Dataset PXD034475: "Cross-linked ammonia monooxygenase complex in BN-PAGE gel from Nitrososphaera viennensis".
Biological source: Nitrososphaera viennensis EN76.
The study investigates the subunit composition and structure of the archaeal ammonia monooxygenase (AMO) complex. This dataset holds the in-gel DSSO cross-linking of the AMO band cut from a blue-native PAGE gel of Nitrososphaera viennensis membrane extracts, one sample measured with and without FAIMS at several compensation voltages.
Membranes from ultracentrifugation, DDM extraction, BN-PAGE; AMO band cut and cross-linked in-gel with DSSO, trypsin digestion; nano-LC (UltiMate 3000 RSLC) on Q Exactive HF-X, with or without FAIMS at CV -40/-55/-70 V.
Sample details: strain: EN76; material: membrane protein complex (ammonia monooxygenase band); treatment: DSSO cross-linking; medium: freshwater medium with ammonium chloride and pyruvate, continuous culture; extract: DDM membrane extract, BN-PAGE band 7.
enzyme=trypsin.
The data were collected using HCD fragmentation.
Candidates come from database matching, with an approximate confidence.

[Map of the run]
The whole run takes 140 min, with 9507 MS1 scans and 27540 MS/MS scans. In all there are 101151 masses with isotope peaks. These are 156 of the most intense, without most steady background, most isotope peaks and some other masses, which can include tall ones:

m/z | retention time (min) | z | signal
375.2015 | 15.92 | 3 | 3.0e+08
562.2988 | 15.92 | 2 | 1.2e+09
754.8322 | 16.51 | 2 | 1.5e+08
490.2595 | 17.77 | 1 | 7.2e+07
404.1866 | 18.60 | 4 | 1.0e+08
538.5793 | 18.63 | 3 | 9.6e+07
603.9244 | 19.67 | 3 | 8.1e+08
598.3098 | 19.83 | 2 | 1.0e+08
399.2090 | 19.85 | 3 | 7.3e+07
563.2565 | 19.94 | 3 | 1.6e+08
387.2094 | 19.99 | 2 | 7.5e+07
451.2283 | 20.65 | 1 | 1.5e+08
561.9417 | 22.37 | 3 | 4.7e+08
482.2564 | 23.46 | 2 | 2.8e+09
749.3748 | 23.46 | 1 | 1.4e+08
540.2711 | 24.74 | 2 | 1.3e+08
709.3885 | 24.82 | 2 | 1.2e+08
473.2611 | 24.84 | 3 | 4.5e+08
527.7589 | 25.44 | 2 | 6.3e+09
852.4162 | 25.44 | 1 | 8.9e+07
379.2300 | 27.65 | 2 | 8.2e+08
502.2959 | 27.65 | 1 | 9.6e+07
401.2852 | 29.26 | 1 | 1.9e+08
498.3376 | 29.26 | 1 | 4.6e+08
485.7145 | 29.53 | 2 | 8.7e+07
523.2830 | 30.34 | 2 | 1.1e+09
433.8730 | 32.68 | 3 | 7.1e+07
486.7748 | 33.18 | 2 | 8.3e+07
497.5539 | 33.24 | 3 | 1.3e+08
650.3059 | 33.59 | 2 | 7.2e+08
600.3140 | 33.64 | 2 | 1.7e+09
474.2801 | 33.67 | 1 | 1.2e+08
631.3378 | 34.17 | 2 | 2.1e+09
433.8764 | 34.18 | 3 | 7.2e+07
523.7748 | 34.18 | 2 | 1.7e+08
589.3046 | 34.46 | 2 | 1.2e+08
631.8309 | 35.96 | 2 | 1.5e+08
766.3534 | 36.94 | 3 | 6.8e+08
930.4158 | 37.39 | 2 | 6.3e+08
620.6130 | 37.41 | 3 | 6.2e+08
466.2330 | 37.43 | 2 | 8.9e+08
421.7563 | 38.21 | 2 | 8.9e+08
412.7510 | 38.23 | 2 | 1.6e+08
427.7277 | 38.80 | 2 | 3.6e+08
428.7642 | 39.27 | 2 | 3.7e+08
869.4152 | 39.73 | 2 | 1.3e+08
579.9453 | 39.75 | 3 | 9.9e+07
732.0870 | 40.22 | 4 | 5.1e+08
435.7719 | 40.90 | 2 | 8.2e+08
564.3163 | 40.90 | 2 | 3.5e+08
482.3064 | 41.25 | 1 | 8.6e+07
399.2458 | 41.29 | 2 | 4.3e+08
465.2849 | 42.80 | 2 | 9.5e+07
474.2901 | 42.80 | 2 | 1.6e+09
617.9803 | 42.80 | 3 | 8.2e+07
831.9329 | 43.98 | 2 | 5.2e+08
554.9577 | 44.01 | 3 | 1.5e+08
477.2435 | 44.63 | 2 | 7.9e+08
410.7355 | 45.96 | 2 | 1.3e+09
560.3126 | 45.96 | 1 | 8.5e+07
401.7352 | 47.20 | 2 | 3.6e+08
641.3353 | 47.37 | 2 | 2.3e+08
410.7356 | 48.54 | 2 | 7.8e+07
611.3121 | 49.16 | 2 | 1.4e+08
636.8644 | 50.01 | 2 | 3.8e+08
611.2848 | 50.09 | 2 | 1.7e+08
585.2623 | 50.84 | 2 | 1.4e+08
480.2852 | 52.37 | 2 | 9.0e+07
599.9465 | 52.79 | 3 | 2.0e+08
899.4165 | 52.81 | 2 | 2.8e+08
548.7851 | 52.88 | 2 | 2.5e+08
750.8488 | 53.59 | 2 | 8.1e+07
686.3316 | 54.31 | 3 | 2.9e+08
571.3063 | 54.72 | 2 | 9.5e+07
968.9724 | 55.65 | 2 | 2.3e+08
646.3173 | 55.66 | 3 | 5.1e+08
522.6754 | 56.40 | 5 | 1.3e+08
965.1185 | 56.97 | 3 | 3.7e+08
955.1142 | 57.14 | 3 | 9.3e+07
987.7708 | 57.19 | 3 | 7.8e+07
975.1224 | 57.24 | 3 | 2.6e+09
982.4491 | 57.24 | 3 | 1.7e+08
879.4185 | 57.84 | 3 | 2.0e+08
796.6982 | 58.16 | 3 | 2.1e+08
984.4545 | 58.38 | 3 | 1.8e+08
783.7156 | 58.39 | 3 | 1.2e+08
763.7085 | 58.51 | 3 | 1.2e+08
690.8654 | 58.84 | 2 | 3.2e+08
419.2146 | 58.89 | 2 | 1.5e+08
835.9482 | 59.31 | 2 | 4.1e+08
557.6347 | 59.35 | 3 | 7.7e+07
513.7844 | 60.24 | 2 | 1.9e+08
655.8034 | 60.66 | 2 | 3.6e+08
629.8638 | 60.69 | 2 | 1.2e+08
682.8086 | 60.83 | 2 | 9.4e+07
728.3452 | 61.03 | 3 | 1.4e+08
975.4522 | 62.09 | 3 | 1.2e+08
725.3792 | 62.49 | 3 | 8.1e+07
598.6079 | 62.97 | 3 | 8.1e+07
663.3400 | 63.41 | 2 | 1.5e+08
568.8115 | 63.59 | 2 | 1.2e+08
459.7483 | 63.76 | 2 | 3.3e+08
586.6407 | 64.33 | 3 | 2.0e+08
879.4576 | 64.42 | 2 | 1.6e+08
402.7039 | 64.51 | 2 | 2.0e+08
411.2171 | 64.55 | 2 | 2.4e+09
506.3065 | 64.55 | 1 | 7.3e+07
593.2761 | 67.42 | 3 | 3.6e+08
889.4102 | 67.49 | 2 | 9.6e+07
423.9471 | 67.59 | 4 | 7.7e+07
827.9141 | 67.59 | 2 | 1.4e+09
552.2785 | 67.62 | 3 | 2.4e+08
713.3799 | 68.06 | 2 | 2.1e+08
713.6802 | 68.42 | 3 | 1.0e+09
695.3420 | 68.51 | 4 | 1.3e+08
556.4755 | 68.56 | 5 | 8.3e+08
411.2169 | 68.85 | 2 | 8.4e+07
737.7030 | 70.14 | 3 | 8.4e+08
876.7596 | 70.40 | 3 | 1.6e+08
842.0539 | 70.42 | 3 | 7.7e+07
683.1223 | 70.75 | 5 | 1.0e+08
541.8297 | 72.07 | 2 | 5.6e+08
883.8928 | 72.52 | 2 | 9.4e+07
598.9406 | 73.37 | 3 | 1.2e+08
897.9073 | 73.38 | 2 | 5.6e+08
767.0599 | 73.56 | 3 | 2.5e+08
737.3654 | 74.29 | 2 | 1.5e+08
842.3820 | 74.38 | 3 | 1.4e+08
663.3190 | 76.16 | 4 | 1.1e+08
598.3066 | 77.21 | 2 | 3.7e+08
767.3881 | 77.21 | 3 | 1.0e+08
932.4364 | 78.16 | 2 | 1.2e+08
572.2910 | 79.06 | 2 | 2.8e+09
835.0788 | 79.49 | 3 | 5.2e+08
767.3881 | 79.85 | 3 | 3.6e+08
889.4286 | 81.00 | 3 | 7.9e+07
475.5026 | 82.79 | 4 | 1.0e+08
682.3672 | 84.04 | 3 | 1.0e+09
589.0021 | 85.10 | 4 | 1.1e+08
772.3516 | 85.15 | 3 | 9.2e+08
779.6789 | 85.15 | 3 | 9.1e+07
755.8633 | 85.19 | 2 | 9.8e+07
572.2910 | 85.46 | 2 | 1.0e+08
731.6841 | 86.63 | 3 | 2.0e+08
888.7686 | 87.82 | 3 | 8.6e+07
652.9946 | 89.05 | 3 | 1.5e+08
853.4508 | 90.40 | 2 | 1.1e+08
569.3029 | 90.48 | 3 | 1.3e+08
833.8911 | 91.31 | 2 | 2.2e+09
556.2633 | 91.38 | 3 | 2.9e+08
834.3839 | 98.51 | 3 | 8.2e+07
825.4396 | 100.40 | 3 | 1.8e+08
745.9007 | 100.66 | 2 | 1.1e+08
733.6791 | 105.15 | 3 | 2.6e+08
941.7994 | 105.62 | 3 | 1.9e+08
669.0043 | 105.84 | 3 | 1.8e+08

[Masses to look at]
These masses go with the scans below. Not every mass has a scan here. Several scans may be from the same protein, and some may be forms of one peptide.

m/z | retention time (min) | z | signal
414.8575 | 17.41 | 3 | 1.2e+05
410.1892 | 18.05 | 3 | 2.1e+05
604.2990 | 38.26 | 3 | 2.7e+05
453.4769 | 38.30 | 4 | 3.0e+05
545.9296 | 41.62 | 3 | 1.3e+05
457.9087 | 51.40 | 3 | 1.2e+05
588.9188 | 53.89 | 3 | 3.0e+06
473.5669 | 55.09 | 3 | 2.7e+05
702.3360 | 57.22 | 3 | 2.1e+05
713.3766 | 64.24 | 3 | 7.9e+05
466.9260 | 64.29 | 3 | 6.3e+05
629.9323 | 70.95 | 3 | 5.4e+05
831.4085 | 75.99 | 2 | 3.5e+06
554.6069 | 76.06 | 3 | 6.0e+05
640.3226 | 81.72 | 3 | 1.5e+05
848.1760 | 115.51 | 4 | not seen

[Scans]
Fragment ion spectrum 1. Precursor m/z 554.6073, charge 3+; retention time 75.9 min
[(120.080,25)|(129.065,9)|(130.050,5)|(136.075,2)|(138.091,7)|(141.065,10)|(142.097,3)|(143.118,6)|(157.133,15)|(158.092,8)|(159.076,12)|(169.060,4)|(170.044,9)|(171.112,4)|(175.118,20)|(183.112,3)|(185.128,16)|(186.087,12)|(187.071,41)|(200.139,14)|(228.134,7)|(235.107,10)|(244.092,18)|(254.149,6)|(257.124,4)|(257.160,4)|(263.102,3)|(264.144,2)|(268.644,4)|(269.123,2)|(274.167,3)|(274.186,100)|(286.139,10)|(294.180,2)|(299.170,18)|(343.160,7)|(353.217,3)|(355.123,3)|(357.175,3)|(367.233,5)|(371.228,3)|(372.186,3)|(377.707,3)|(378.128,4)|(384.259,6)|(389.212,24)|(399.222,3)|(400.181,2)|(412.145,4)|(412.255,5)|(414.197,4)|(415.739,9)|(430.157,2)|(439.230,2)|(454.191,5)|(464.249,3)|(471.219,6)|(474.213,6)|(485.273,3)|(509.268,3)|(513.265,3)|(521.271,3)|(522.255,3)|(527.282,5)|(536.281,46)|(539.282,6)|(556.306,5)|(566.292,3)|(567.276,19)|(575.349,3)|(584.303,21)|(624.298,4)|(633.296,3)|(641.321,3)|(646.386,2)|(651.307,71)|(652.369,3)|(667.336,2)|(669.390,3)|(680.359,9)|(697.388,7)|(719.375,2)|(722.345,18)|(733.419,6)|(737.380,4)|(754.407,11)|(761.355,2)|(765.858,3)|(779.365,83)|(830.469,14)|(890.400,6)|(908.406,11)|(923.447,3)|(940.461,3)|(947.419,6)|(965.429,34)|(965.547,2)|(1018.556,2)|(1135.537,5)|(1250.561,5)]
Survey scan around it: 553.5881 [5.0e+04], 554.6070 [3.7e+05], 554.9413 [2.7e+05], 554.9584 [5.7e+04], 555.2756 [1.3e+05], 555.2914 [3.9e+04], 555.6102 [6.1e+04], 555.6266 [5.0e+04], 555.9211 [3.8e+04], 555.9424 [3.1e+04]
Ions assigned: 175.118 -> y1 +R, 274.186 -> y2 +V, 389.212 -> y3 +D, 536.281 -> y4 +F, 268.644 -> y4++, 651.307 -> y5 +D, 722.345 -> y6 +A, 779.365 -> y7 +G, 908.406 -> y8 +E, 965.429 -> y9 +G, 1135.537 -> y11 +GL, 1250.561 -> y12 +D, 185.128 -> b2 +IA, 299.170 -> b3 +N, 412.255 -> b4 +I, 527.282 -> b5 +D, 584.303 -> b6 +G, 697.388 -> b7 +L, 754.407 -> b8 +G, 940.461 -> b10 +EG, 158.092 -> y1-NH3, 257.160 -> y2-NH3, 372.186 -> y3-NH3, 633.296 -> y5-H2O, 761.355 -> y7-H2O, 890.400 -> y8-H2O, 947.419 -> y9-H2O, 474.213 -> y9-H2O++, 765.858 -> y15-H2O++, 509.268 -> b5-H2O, 566.292 -> b6-H2O, 567.276 -> b6-NH3, 680.359 -> b7-NH3, 737.380 -> b8-NH3, 923.447 -> b10-NH3, 157.133 -> a2, 384.259 -> a4, 556.306 -> a6, 669.390 -> a7, 129.065 -> int. GA, 143.118 -> int. GL-CO, 159.076 -> int. GE-CO, 169.060 -> int. GE-H2O, 171.112 -> int. GL, 186.087 -> int. AN, 187.071 -> int. GE, 200.139 -> int. NI-CO, 228.134 -> int. NI, 235.107 -> int. DF-CO, 244.092 -> int. GEG, 263.102 -> int. DF, 286.139 -> int. IDG, 343.160 -> int. NID, 357.175 -> int. GLGE, 378.128 -> int. DFD, 399.222 -> int. IDGL, 400.181 -> int. NIDG, 414.197 -> int. ANID, 120.080 -> imm. F
Ranked matches:
1. IANIDGLGEGADFDVR: 99%
Source protein: Uncharacterized protein (NVIE_014360, A0A060HR68)

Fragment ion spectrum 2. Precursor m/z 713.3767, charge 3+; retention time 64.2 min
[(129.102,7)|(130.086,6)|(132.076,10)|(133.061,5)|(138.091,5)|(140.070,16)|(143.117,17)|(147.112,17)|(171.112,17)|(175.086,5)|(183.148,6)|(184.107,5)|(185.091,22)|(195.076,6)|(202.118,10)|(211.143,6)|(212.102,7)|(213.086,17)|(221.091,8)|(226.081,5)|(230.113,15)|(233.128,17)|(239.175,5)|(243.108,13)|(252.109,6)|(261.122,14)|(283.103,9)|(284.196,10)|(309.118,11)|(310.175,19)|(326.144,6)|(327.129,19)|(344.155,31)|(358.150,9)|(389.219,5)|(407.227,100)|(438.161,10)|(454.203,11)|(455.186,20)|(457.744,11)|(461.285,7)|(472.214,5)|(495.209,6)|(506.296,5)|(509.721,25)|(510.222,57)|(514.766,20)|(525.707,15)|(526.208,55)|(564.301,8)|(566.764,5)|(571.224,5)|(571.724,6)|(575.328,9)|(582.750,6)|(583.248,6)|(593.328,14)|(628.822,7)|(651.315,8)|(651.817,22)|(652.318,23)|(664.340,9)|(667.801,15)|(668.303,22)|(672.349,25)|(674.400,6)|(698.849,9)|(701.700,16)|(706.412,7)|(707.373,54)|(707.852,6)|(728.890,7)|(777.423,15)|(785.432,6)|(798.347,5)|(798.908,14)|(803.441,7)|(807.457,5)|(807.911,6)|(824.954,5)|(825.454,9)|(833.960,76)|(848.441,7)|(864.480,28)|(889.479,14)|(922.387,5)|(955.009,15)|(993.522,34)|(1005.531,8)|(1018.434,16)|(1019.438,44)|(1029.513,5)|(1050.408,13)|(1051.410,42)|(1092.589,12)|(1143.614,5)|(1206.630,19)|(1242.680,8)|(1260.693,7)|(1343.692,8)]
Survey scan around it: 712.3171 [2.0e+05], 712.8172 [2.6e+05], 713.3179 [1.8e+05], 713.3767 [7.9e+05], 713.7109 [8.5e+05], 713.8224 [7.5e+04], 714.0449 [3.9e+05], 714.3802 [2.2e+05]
Ions assigned: 147.112 -> y1 +K, 310.175 -> y2 +Y, 407.227 -> y3 +P, 506.296 -> y4 +V, 593.328 -> y5 +S, 706.412 -> y6 +L, 807.457 -> y7 +T, 864.480 -> y8 +G, 993.522 -> y9 +E, 1092.589 -> y10 +V, 1206.630 -> y11 +N, 1343.692 -> y12 +H, 672.349 -> y12++, 728.890 -> y13++ +L, 785.432 -> y14++ +L, 833.960 -> y15++ +P, 955.009 -> y17++ +NQ, 1005.531 -> y18++ +T, 230.113 -> b2 +QT, 344.155 -> b3 +N, 472.214 -> b4 +Q, 129.102 -> y1-H2O, 130.086 -> y1-NH3, 389.219 -> y3-H2O, 824.954 -> y15-H2O++, 825.454 -> y15-NH3++, 889.479 -> y16-NH3++, 212.102 -> b2-H2O, 213.086 -> b2-NH3, 326.144 -> b3-H2O, 327.129 -> b3-NH3, 454.203 -> b4-H2O, 455.186 -> b4-NH3, 664.340 -> b6-H2O, 777.423 -> b7-H2O, 457.744 -> b8-H2O++, 1029.513 -> b9-NH3, 514.766 -> b9-H2O++, 564.301 -> b10-H2O++, 628.822 -> b11-H2O++, 707.852 -> b13-H2O++, 807.911 -> b15-H2O++, 202.118 -> a2, 707.373 -> prec-H2O+++, 183.148 -> int. PL-CO, 211.143 -> int. PL, 233.128 -> int. PY-CO, 243.108 -> int. NQ, 252.109 -> int. HN, 261.122 -> int. PY, 461.285 -> int. PLLH, 575.328 -> int. PLLHN, 674.400 -> int. PLLHNV
Ranked matches:
1. QTNQPLLHNVEGTLSVPYK: 99%
Source protein: Uncharacterized protein (NVIE_014350, A0A060HQ49)

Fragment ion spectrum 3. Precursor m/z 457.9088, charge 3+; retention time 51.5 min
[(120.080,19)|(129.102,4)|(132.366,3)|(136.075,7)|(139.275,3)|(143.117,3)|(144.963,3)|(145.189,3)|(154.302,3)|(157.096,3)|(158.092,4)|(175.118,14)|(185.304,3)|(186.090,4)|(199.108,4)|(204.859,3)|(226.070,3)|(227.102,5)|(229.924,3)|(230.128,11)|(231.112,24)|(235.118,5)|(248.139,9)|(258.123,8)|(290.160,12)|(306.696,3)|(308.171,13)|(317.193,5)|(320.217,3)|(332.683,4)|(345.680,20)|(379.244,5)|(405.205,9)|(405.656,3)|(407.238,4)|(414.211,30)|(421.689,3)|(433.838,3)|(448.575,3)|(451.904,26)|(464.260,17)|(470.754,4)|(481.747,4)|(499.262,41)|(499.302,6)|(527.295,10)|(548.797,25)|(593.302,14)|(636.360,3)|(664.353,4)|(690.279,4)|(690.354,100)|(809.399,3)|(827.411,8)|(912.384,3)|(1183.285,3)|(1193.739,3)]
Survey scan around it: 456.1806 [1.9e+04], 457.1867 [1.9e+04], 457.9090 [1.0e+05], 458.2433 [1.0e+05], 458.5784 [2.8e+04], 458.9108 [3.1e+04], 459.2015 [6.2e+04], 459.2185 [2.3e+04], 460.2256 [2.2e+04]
Ions assigned: 175.118 -> y1 +R, 317.193 -> y3 +AA, 464.260 -> y4 +F, 593.302 -> y5 +E, 690.354 -> y6 +P, 345.680 -> y6++, 827.411 -> y7 +H, 414.211 -> y7++, 470.754 -> y8++ +I, 499.262 -> y9++ +G, 548.797 -> y10++ +V, 158.092 -> y1-NH3, 809.399 -> y7-H2O, 405.205 -> y7-H2O++, 258.123 -> b2-H2O, 527.295 -> b5-H2O, 664.353 -> b6-H2O, 332.683 -> b6-H2O++, 248.139 -> a2, 451.904 -> prec-H2O+++, 129.102 -> int. VG-CO, 157.096 -> int. VG, 199.108 -> int. PE-CO, 227.102 -> int. PE, 235.118 -> int. HP, 308.171 -> int. GIH, 407.238 -> int. VGIH, 120.080 -> imm. F
Ranked matches:
1. QFVGIHPEFAAR: 99%
Source protein: Putative TatD-like deoxyribonuclease (NVIE_010160, A0A060HPW8)

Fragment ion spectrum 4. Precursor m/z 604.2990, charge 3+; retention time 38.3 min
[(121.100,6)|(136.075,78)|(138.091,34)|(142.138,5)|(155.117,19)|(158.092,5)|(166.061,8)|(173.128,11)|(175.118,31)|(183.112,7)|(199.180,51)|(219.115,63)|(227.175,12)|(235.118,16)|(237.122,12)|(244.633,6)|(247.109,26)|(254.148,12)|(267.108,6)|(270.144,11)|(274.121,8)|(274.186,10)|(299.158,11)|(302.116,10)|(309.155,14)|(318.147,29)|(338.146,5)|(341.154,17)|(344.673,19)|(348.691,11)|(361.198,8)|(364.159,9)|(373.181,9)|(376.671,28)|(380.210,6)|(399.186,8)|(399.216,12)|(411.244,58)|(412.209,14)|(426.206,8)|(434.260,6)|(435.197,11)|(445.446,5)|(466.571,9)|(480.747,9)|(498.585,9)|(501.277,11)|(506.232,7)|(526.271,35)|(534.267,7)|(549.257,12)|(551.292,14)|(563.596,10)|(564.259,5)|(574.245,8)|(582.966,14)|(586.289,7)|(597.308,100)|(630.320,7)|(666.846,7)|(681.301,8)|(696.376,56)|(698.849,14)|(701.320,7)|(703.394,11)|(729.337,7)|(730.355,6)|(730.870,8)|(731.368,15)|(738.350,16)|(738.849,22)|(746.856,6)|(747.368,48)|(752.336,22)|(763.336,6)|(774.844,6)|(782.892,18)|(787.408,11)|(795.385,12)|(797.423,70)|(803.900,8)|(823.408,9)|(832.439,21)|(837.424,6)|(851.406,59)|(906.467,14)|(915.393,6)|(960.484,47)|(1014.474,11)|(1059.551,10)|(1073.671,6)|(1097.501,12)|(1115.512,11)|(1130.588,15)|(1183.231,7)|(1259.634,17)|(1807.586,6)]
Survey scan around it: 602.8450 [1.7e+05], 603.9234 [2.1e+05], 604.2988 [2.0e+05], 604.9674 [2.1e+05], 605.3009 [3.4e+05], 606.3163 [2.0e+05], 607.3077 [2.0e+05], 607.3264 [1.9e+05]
Ions assigned: 175.118 -> y1 +R, 274.186 -> y2 +V, 411.244 -> y3 +H, 526.271 -> y4 +D, 597.308 -> y5 +A, 299.158 -> y5++, 696.376 -> y6 +V, 348.691 -> y6++, 797.423 -> y7 +T, 399.216 -> y7++, 960.484 -> y8 +Y, 480.747 -> y8++, 1059.551 -> y9 +V, 1130.588 -> y10 +A, 1259.634 -> y11 +E, 630.320 -> y11++, 698.849 -> y12++ +H, 747.368 -> y13++ +P, 498.585 -> y13+++, 782.892 -> y14++ +A, 247.109 -> b2 +M(ox)V, 318.147 -> b3 +A, 681.301 -> b6 +PHE, 341.154 -> b6++, 752.336 -> b7 +A, 376.671 -> b7++, 851.406 -> b8 +V, 426.206 -> b8++, 1014.474 -> b9 +Y, 1115.512 -> b10 +T, 158.092 -> y1-NH3, 183.112 -> b2-CH4SO, 254.148 -> b3-CH4SO, 787.408 -> b8-CH4SO, 1097.501 -> b10-H2O, 549.257 -> b10-H2O++, 219.115 -> a2, 823.408 -> a8, 582.966 -> prec-CH4SO+++, 235.118 -> int. PH, 267.108 -> int. HE, 338.146 -> int. HEA, 364.159 -> int. PHE, 435.197 -> int. APHE, 534.267 -> int. PHEAV, 136.075 -> imm. Y
Ranked matches:
1. M(ox)VAPHEAVYTVADHVR: 99%
Source protein: Alanine--tRNA ligase (alaS, A0A060HL87)

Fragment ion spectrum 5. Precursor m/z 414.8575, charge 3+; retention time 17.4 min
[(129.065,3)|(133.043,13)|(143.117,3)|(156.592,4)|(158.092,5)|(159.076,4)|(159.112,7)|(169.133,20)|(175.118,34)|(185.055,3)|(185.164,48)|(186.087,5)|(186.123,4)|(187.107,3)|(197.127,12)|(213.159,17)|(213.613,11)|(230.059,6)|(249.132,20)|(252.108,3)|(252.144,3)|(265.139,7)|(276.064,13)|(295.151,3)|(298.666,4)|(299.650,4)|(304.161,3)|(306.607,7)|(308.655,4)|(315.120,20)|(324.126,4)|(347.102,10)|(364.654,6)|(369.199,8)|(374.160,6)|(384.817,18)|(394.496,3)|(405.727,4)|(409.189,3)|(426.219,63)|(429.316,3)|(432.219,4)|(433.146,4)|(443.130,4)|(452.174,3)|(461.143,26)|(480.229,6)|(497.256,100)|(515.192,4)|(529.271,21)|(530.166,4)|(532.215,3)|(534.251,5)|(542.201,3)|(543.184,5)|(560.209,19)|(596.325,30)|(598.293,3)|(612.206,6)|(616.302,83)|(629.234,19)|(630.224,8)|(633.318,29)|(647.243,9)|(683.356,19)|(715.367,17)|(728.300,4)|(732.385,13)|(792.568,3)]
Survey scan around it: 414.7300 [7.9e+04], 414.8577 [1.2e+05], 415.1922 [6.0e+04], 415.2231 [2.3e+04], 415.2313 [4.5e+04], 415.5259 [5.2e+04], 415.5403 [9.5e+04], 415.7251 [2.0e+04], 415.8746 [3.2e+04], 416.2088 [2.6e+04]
Ions assigned: 175.118 -> y1 +R, 156.592 -> y2++ +H, 369.199 -> y3 +G, 426.219 -> y4 +G, 213.613 -> y4++, 497.256 -> y5 +A, 249.132 -> y5++, 596.325 -> y6 +V, 298.666 -> y6++, 683.356 -> y7 +S, 276.064 -> b2 +C(cam)D, 347.102 -> b3 +A, 461.143 -> b4 +N, 560.209 -> b5 +V, 647.243 -> b6 +S, 158.092 -> y1-NH3, 295.151 -> y2-NH3, 480.229 -> y5-NH3, 443.130 -> b4-H2O, 542.201 -> b5-H2O, 543.184 -> b5-NH3, 629.234 -> b6-H2O, 728.300 -> b7-H2O, 133.043 -> a1, 433.146 -> a4, 532.215 -> a5, 129.065 -> int. AG, 159.112 -> int. VS-CO, 186.087 -> int. AN, 187.107 -> int. VS, 252.108 -> int. GGH
Ranked matches:
1. C(cam)DANVSVAGGHR: 99%
Source protein: Aspartyl/glutamyl-tRNA(Asn/Gln) amidotransferase subunit B (gatB, A0A060HK28)

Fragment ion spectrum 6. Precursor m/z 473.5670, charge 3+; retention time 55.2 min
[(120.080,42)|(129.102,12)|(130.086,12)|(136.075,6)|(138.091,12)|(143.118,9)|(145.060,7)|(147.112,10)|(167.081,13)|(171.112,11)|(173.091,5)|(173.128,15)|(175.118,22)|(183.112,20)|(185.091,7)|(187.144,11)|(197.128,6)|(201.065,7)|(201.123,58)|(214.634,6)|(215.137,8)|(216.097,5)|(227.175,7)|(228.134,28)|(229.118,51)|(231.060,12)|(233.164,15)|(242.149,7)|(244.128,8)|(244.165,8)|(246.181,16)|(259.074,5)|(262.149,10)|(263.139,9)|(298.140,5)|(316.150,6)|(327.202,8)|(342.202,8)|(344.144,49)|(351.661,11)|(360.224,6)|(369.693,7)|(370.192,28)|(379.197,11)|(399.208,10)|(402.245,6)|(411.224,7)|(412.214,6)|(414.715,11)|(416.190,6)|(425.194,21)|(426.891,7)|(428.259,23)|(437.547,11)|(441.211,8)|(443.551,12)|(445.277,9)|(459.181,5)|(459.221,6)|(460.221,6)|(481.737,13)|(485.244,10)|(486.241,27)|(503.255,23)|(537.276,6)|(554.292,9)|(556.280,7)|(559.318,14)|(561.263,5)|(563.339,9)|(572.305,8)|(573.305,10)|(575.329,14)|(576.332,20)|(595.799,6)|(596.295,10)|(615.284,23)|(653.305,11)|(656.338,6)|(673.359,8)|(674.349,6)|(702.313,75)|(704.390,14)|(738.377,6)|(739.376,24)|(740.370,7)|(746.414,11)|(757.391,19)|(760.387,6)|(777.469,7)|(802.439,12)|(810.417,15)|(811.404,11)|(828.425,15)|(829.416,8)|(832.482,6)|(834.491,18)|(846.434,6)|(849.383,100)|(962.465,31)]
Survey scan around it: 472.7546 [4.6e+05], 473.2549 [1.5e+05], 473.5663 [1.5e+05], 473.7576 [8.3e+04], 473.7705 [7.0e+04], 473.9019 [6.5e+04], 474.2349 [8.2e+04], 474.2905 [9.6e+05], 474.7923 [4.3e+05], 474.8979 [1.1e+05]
Ions assigned: 175.118 -> y1 +R, 262.149 -> y2 +S, 399.208 -> y3 +H, 486.241 -> y4 +S, 615.284 -> y5 +E, 702.313 -> y6 +S, 351.661 -> y6++, 849.383 -> y7 +F, 425.194 -> y7++, 962.465 -> y8 +L, 481.737 -> y8++, 653.305 -> y11++ +DDL, 229.118 -> b2 +LD, 344.144 -> b3 +D, 416.190 -> y7-H2O++, 201.123 -> a2, 316.150 -> a3, 227.175 -> int. LL, 231.060 -> int. DD, 342.202 -> int. DLL, 120.080 -> imm. F
Ranked matches:
1. LDDLLFSESHSR: 99%
Source protein: Phosphoribosylformylglycinamidine synthase subunit PurL (purL, A0A060HNR8)

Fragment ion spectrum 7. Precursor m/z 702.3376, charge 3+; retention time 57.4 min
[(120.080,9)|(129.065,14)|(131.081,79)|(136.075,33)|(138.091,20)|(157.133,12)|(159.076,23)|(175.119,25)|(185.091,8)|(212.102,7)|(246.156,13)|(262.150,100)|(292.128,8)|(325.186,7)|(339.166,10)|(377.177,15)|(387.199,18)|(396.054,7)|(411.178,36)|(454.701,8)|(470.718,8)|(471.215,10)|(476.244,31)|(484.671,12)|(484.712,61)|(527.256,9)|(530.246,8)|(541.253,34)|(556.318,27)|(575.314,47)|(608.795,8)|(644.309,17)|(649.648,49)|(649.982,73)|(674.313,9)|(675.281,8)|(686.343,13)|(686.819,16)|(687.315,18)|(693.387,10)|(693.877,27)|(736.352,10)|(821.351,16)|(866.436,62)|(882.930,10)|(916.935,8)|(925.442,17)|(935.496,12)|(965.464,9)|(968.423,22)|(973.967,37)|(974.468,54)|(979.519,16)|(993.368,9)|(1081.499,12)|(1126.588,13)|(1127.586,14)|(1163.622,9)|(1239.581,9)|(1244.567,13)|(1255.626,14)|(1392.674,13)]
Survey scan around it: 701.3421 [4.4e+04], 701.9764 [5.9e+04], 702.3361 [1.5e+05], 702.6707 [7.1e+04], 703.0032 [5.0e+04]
Ions assigned: no ion series assigned
Ranked matches: none found

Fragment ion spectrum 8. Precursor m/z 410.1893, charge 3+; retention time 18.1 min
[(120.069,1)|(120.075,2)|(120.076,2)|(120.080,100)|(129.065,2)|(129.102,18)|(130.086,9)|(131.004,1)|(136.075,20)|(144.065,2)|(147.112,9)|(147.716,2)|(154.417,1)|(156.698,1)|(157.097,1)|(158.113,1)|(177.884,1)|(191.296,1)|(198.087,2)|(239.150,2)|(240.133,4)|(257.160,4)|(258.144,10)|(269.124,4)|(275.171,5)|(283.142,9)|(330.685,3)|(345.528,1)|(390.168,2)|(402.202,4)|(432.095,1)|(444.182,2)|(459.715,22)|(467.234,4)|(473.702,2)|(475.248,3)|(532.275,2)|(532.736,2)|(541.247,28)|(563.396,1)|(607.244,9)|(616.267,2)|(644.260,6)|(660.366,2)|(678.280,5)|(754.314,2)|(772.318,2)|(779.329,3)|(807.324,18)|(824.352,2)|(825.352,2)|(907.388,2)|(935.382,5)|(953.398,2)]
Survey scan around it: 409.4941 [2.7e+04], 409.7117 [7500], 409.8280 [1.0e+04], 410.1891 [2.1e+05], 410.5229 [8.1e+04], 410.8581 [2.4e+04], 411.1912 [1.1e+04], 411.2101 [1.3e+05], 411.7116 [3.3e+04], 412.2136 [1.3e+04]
Ions assigned: 147.112 -> y1 +K, 275.171 -> y2 +Q, 475.248 -> y4 +AE, 402.202 -> y7++ +RGD, 459.715 -> y8++ +D, 541.247 -> y9++ +Y, 754.314 -> b6, 825.352 -> b7 +A, 129.102 -> y1-H2O, 130.086 -> y1-NH3, 257.160 -> y2-H2O, 258.144 -> y2-NH3, 283.142 -> a2, 444.182 -> int. DRGD, 120.080 -> imm. F, 136.075 -> imm. Y
Ranked matches:
1. FYDRGDAEQK: 99%
Source protein: Alanine--tRNA ligase (alaS, A0A060HL87)

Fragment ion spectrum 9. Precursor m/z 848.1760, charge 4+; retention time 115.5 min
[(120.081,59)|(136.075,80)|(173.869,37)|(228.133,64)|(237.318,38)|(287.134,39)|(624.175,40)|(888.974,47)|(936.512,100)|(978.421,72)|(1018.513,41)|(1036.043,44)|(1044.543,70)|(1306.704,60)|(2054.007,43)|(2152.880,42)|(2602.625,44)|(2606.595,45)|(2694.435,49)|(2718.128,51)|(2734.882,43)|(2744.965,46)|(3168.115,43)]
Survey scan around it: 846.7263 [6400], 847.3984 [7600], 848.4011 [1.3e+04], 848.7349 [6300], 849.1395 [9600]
Ions assigned: 936.512 -> y8, 1306.704 -> y11 +EQL, 888.974 -> y16++, 287.134 -> b3 +QGT, 120.081 -> imm. F, 136.075 -> imm. Y
Ranked matches:
1. QGTSIDM(ox)LDVQVFYTANALEQLPHEVLVDK: 60%
Source protein: SpaA-like prealbumin fold domain-containing protein (NVIE_030270, A0A060HLB2), if the peptide is right

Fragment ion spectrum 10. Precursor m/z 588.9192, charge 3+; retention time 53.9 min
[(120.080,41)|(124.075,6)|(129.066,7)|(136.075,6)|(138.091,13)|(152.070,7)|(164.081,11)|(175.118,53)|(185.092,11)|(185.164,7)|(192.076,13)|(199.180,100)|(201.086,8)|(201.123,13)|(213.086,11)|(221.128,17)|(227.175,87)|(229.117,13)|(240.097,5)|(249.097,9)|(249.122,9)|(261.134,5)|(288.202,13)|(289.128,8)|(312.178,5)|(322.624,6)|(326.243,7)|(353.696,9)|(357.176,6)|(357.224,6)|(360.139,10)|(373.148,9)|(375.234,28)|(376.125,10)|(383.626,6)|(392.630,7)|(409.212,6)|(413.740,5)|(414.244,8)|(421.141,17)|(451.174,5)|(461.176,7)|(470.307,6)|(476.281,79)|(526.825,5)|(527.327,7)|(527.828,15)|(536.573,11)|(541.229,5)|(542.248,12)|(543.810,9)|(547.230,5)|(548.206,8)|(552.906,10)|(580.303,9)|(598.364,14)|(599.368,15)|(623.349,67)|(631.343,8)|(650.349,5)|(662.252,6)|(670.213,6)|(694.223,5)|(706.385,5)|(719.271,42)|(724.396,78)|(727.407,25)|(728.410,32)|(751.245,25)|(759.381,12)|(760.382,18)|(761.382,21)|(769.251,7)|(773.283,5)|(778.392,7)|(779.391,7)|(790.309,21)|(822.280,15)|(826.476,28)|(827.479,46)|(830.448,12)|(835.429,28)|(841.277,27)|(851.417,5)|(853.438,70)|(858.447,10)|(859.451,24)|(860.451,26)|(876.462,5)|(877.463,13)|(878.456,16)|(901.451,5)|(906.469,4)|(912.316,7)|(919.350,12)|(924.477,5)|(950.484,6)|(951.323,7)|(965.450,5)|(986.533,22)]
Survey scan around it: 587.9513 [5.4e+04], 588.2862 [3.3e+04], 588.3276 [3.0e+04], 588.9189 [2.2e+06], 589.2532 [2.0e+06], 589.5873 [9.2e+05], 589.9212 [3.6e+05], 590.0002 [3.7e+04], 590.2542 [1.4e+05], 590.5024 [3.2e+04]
Ions assigned: no ion series assigned
Ranked matches: none found

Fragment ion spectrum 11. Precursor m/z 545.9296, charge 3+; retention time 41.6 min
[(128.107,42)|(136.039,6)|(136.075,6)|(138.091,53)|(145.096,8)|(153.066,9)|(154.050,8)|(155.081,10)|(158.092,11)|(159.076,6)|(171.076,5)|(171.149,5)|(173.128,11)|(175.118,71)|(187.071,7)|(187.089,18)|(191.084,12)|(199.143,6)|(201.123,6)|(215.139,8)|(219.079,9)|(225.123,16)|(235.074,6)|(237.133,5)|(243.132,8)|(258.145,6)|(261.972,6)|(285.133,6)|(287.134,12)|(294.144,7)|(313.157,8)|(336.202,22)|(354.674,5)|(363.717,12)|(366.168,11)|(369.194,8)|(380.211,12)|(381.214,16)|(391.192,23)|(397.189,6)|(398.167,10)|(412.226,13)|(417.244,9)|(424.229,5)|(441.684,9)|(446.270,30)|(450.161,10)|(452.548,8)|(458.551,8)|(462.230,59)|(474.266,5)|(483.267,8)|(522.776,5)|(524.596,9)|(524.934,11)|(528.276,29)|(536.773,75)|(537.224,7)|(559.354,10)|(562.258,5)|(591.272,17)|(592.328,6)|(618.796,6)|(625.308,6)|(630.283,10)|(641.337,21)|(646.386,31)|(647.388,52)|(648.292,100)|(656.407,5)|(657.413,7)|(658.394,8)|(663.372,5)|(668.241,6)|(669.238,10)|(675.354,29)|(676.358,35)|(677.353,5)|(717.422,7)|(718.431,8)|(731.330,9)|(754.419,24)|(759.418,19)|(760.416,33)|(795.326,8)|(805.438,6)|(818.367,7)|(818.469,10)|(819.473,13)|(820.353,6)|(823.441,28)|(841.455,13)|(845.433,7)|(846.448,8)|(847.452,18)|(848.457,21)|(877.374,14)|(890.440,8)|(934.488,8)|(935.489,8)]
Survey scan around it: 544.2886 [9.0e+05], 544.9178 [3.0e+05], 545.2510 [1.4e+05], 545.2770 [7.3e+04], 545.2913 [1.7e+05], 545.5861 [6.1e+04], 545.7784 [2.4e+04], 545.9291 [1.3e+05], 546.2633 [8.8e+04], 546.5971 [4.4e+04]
Ions assigned: 175.118 -> y1 +R, 391.192 -> y3 +TD, 462.230 -> y4 +A, 591.272 -> y5 +E, 648.292 -> y6 +G, 795.326 -> y7 +M(ox), 398.167 -> y7++, 441.684 -> y8++ +S, 199.143 -> b2 +VV, 336.202 -> b3 +H, 483.267 -> b4 +F, 641.337 -> b6 +TG, 754.419 -> b7 +L, 841.455 -> b8 +S, 731.330 -> b14++, 158.092 -> y1-NH3, 287.134 -> y5-H2O++, 630.283 -> y6-H2O, 366.168 -> y7-CH4SO++, 818.367 -> y8-CH4SO, 823.441 -> b8-H2O, 412.226 -> b8-H2O++, 171.149 -> a2, 524.596 -> prec-CH4SO+++, 258.145 -> int. GLS, 524.934 -> prec-CH4SO+++ isotope
Ranked matches:
1. VVHFTGLSM(ox)GEATDR: 99%
Source protein: ORC1-type DNA replication protein (cdc6-3, A0A060HIA6)

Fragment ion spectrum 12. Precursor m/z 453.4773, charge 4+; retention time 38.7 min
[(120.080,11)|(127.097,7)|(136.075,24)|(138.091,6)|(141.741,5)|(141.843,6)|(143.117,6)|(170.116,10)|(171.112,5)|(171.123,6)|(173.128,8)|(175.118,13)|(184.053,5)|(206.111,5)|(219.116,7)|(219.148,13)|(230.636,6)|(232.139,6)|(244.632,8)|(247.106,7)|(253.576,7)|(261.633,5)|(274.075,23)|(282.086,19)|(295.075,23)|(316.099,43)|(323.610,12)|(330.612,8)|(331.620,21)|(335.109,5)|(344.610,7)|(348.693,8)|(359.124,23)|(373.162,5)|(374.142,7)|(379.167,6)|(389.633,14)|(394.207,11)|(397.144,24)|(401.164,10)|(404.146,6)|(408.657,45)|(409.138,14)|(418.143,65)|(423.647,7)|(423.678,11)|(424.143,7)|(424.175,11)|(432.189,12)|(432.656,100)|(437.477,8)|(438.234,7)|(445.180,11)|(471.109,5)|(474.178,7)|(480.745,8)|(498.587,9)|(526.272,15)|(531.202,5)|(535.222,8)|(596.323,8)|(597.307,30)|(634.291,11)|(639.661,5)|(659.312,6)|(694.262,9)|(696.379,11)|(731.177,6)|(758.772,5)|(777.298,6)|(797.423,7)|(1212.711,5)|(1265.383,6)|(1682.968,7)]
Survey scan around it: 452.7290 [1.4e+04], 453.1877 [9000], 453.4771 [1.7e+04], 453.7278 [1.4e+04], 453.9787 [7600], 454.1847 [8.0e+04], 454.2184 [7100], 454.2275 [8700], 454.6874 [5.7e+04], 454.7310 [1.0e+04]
The same neutral mass as scan 4, in a different charge state and at about the same time. The peaks in common include scan 4's y1, y4, y5, y6, y6++, y7, y8++ and y13+++.
Ions assigned: 175.118 -> y1 +R, 526.272 -> y4 +DHV, 597.307 -> y5 +A, 696.379 -> y6 +V, 348.693 -> y6++, 797.423 -> y7 +T, 480.745 -> y8++ +Y, 498.587 -> y13+++, 219.116 -> a2, 437.477 -> prec-CH4SO++++, 136.075 -> imm. Y
Ranked matches:
1. M(ox)VAPHEAVYTVADHVR: 90%
Source protein: Alanine--tRNA ligase (alaS, A0A060HL87)

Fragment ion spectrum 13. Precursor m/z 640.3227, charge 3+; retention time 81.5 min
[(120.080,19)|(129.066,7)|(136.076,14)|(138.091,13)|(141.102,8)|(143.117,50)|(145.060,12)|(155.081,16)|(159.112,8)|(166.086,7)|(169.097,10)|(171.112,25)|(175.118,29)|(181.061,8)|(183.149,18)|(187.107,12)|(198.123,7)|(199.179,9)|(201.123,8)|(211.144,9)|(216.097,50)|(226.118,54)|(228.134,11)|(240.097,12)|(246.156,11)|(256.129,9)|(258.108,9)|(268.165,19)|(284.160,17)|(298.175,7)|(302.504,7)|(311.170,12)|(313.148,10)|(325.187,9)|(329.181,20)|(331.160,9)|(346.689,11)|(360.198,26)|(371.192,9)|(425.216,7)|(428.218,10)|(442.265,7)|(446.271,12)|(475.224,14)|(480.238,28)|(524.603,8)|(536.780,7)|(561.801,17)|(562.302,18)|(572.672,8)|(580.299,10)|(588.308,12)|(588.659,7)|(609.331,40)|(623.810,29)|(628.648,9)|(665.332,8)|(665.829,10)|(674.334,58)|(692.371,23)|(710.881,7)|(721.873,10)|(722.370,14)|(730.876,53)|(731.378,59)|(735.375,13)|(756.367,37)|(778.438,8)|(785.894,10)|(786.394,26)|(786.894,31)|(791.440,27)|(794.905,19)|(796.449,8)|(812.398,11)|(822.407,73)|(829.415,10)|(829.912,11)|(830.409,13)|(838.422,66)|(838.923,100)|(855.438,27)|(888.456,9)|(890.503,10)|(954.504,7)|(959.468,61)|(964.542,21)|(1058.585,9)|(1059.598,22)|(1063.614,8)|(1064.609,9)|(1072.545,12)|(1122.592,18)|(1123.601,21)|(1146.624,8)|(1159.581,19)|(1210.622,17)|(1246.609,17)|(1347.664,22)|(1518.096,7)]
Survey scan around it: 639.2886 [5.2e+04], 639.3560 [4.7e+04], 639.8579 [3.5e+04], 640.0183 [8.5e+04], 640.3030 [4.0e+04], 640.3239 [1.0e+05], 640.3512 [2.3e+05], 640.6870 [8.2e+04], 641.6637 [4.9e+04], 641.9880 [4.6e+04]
Ions assigned: 175.118 -> y1 +R, 246.156 -> y2 +A, 360.198 -> y3 +N, 475.224 -> y4 +D, 588.308 -> y5 +L, 735.375 -> y6 +F, 822.407 -> y7 +S, 959.468 -> y8 +H, 480.238 -> y8++, 1072.545 -> y9 +L, 536.780 -> y9++, 1159.581 -> y10 +S, 580.299 -> y10++, 1246.609 -> y11 +S, 623.810 -> y11++, 1347.664 -> y12 +T, 674.334 -> y12++, 730.876 -> y13++ +L, 794.905 -> y14++ +Q, 838.422 -> y15++ +S, 145.060 -> b2 +GS, 331.160 -> b4 +VS, 665.332 -> y12-H2O++, 721.873 -> y13-H2O++, 785.894 -> y14-H2O++, 786.394 -> y14-NH3++, 829.912 -> y15-NH3++, 226.118 -> b3-H2O, 313.148 -> b4-H2O, 159.112 -> int. SV-CO, 169.097 -> int. SV-H2O, 187.107 -> int. SV, 201.123 -> int. SL, 216.097 -> int. SQ, 425.216 -> int. SSLH, 120.080 -> imm. F, 665.829 -> y12-H2O++ isotope, 722.370 -> y13-H2O++ isotope, 731.378 -> y13++ isotope, 786.894 -> y14-NH3++ isotope, 830.409 -> y15-NH3++ isotope, 838.923 -> y15++ isotope
Ranked matches:
1. GSVSQLTSSLHSFLDNAR: 99%
Source protein: Putative DEAD-box superfamily II helicase (NVIE_001270, A0A060HC05)
Likely co-fragmented peptide: AVGTLGPISPAVVM(ox)YTVAR, 3+, precursor 640.02. Ions: 171.112 -> b2, 228.134 -> b3, 329.181 -> b4, 442.265 -> b5, 446.271 -> y4, 609.331 -> y5, 756.367 -> y6, 796.449 -> b9, 855.438 -> y7, 954.504 -> y8, 964.542 -> b11, 1063.614 -> b12, 1122.592 -> y10

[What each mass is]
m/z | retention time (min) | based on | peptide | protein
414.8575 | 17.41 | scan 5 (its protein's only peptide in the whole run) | C(cam)DANVSVAGGHR | gatB (rests on one peptide)
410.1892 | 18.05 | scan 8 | FYDRGDAEQK | alaS
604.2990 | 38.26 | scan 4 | M(ox)VAPHEAVYTVADHVR | alaS
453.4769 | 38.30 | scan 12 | M(ox)VAPHEAVYTVADHVR | alaS
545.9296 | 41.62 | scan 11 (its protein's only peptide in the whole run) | VVHFTGLSM(ox)GEATDR | cdc6-3 (rests on one peptide)
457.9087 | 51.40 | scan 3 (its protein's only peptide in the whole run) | QFVGIHPEFAAR | Putative TatD-like deoxyribonuclease (A0A060HPW8) (rests on one peptide)
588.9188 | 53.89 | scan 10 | unknown | -
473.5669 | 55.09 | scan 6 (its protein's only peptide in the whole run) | LDDLLFSESHSR | purL (rests on one peptide)
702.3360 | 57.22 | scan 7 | unknown | -
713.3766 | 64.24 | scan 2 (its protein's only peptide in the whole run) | QTNQPLLHNVEGTLSVPYK | Uncharacterized protein (A0A060HQ49) (rests on one peptide)
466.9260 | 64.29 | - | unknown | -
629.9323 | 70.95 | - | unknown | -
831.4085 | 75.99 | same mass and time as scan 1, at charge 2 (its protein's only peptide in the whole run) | IANIDGLGEGADFDVR | Uncharacterized protein (A0A060HR68) (rests on one peptide)
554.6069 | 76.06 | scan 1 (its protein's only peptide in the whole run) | IANIDGLGEGADFDVR | Uncharacterized protein (A0A060HR68) (rests on one peptide)
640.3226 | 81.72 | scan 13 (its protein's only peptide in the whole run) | GSVSQLTSSLHSFLDNAR | Putative DEAD-box superfamily II helicase (A0A060HC05) (rests on one peptide)
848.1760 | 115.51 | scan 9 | QGTSIDM(ox)LDVQVFYTANALEQLPHEVLVDK (uncertain) | SpaA-like prealbumin fold domain-containing protein (A0A060HLB2), if the peptide is right

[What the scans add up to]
- Scans 4, 8 and 12: 2 peptides of Alanine--tRNA ligase (alaS, A0A060HL87). These scans cover residues 317-332 and 659-668 of its 909 residues.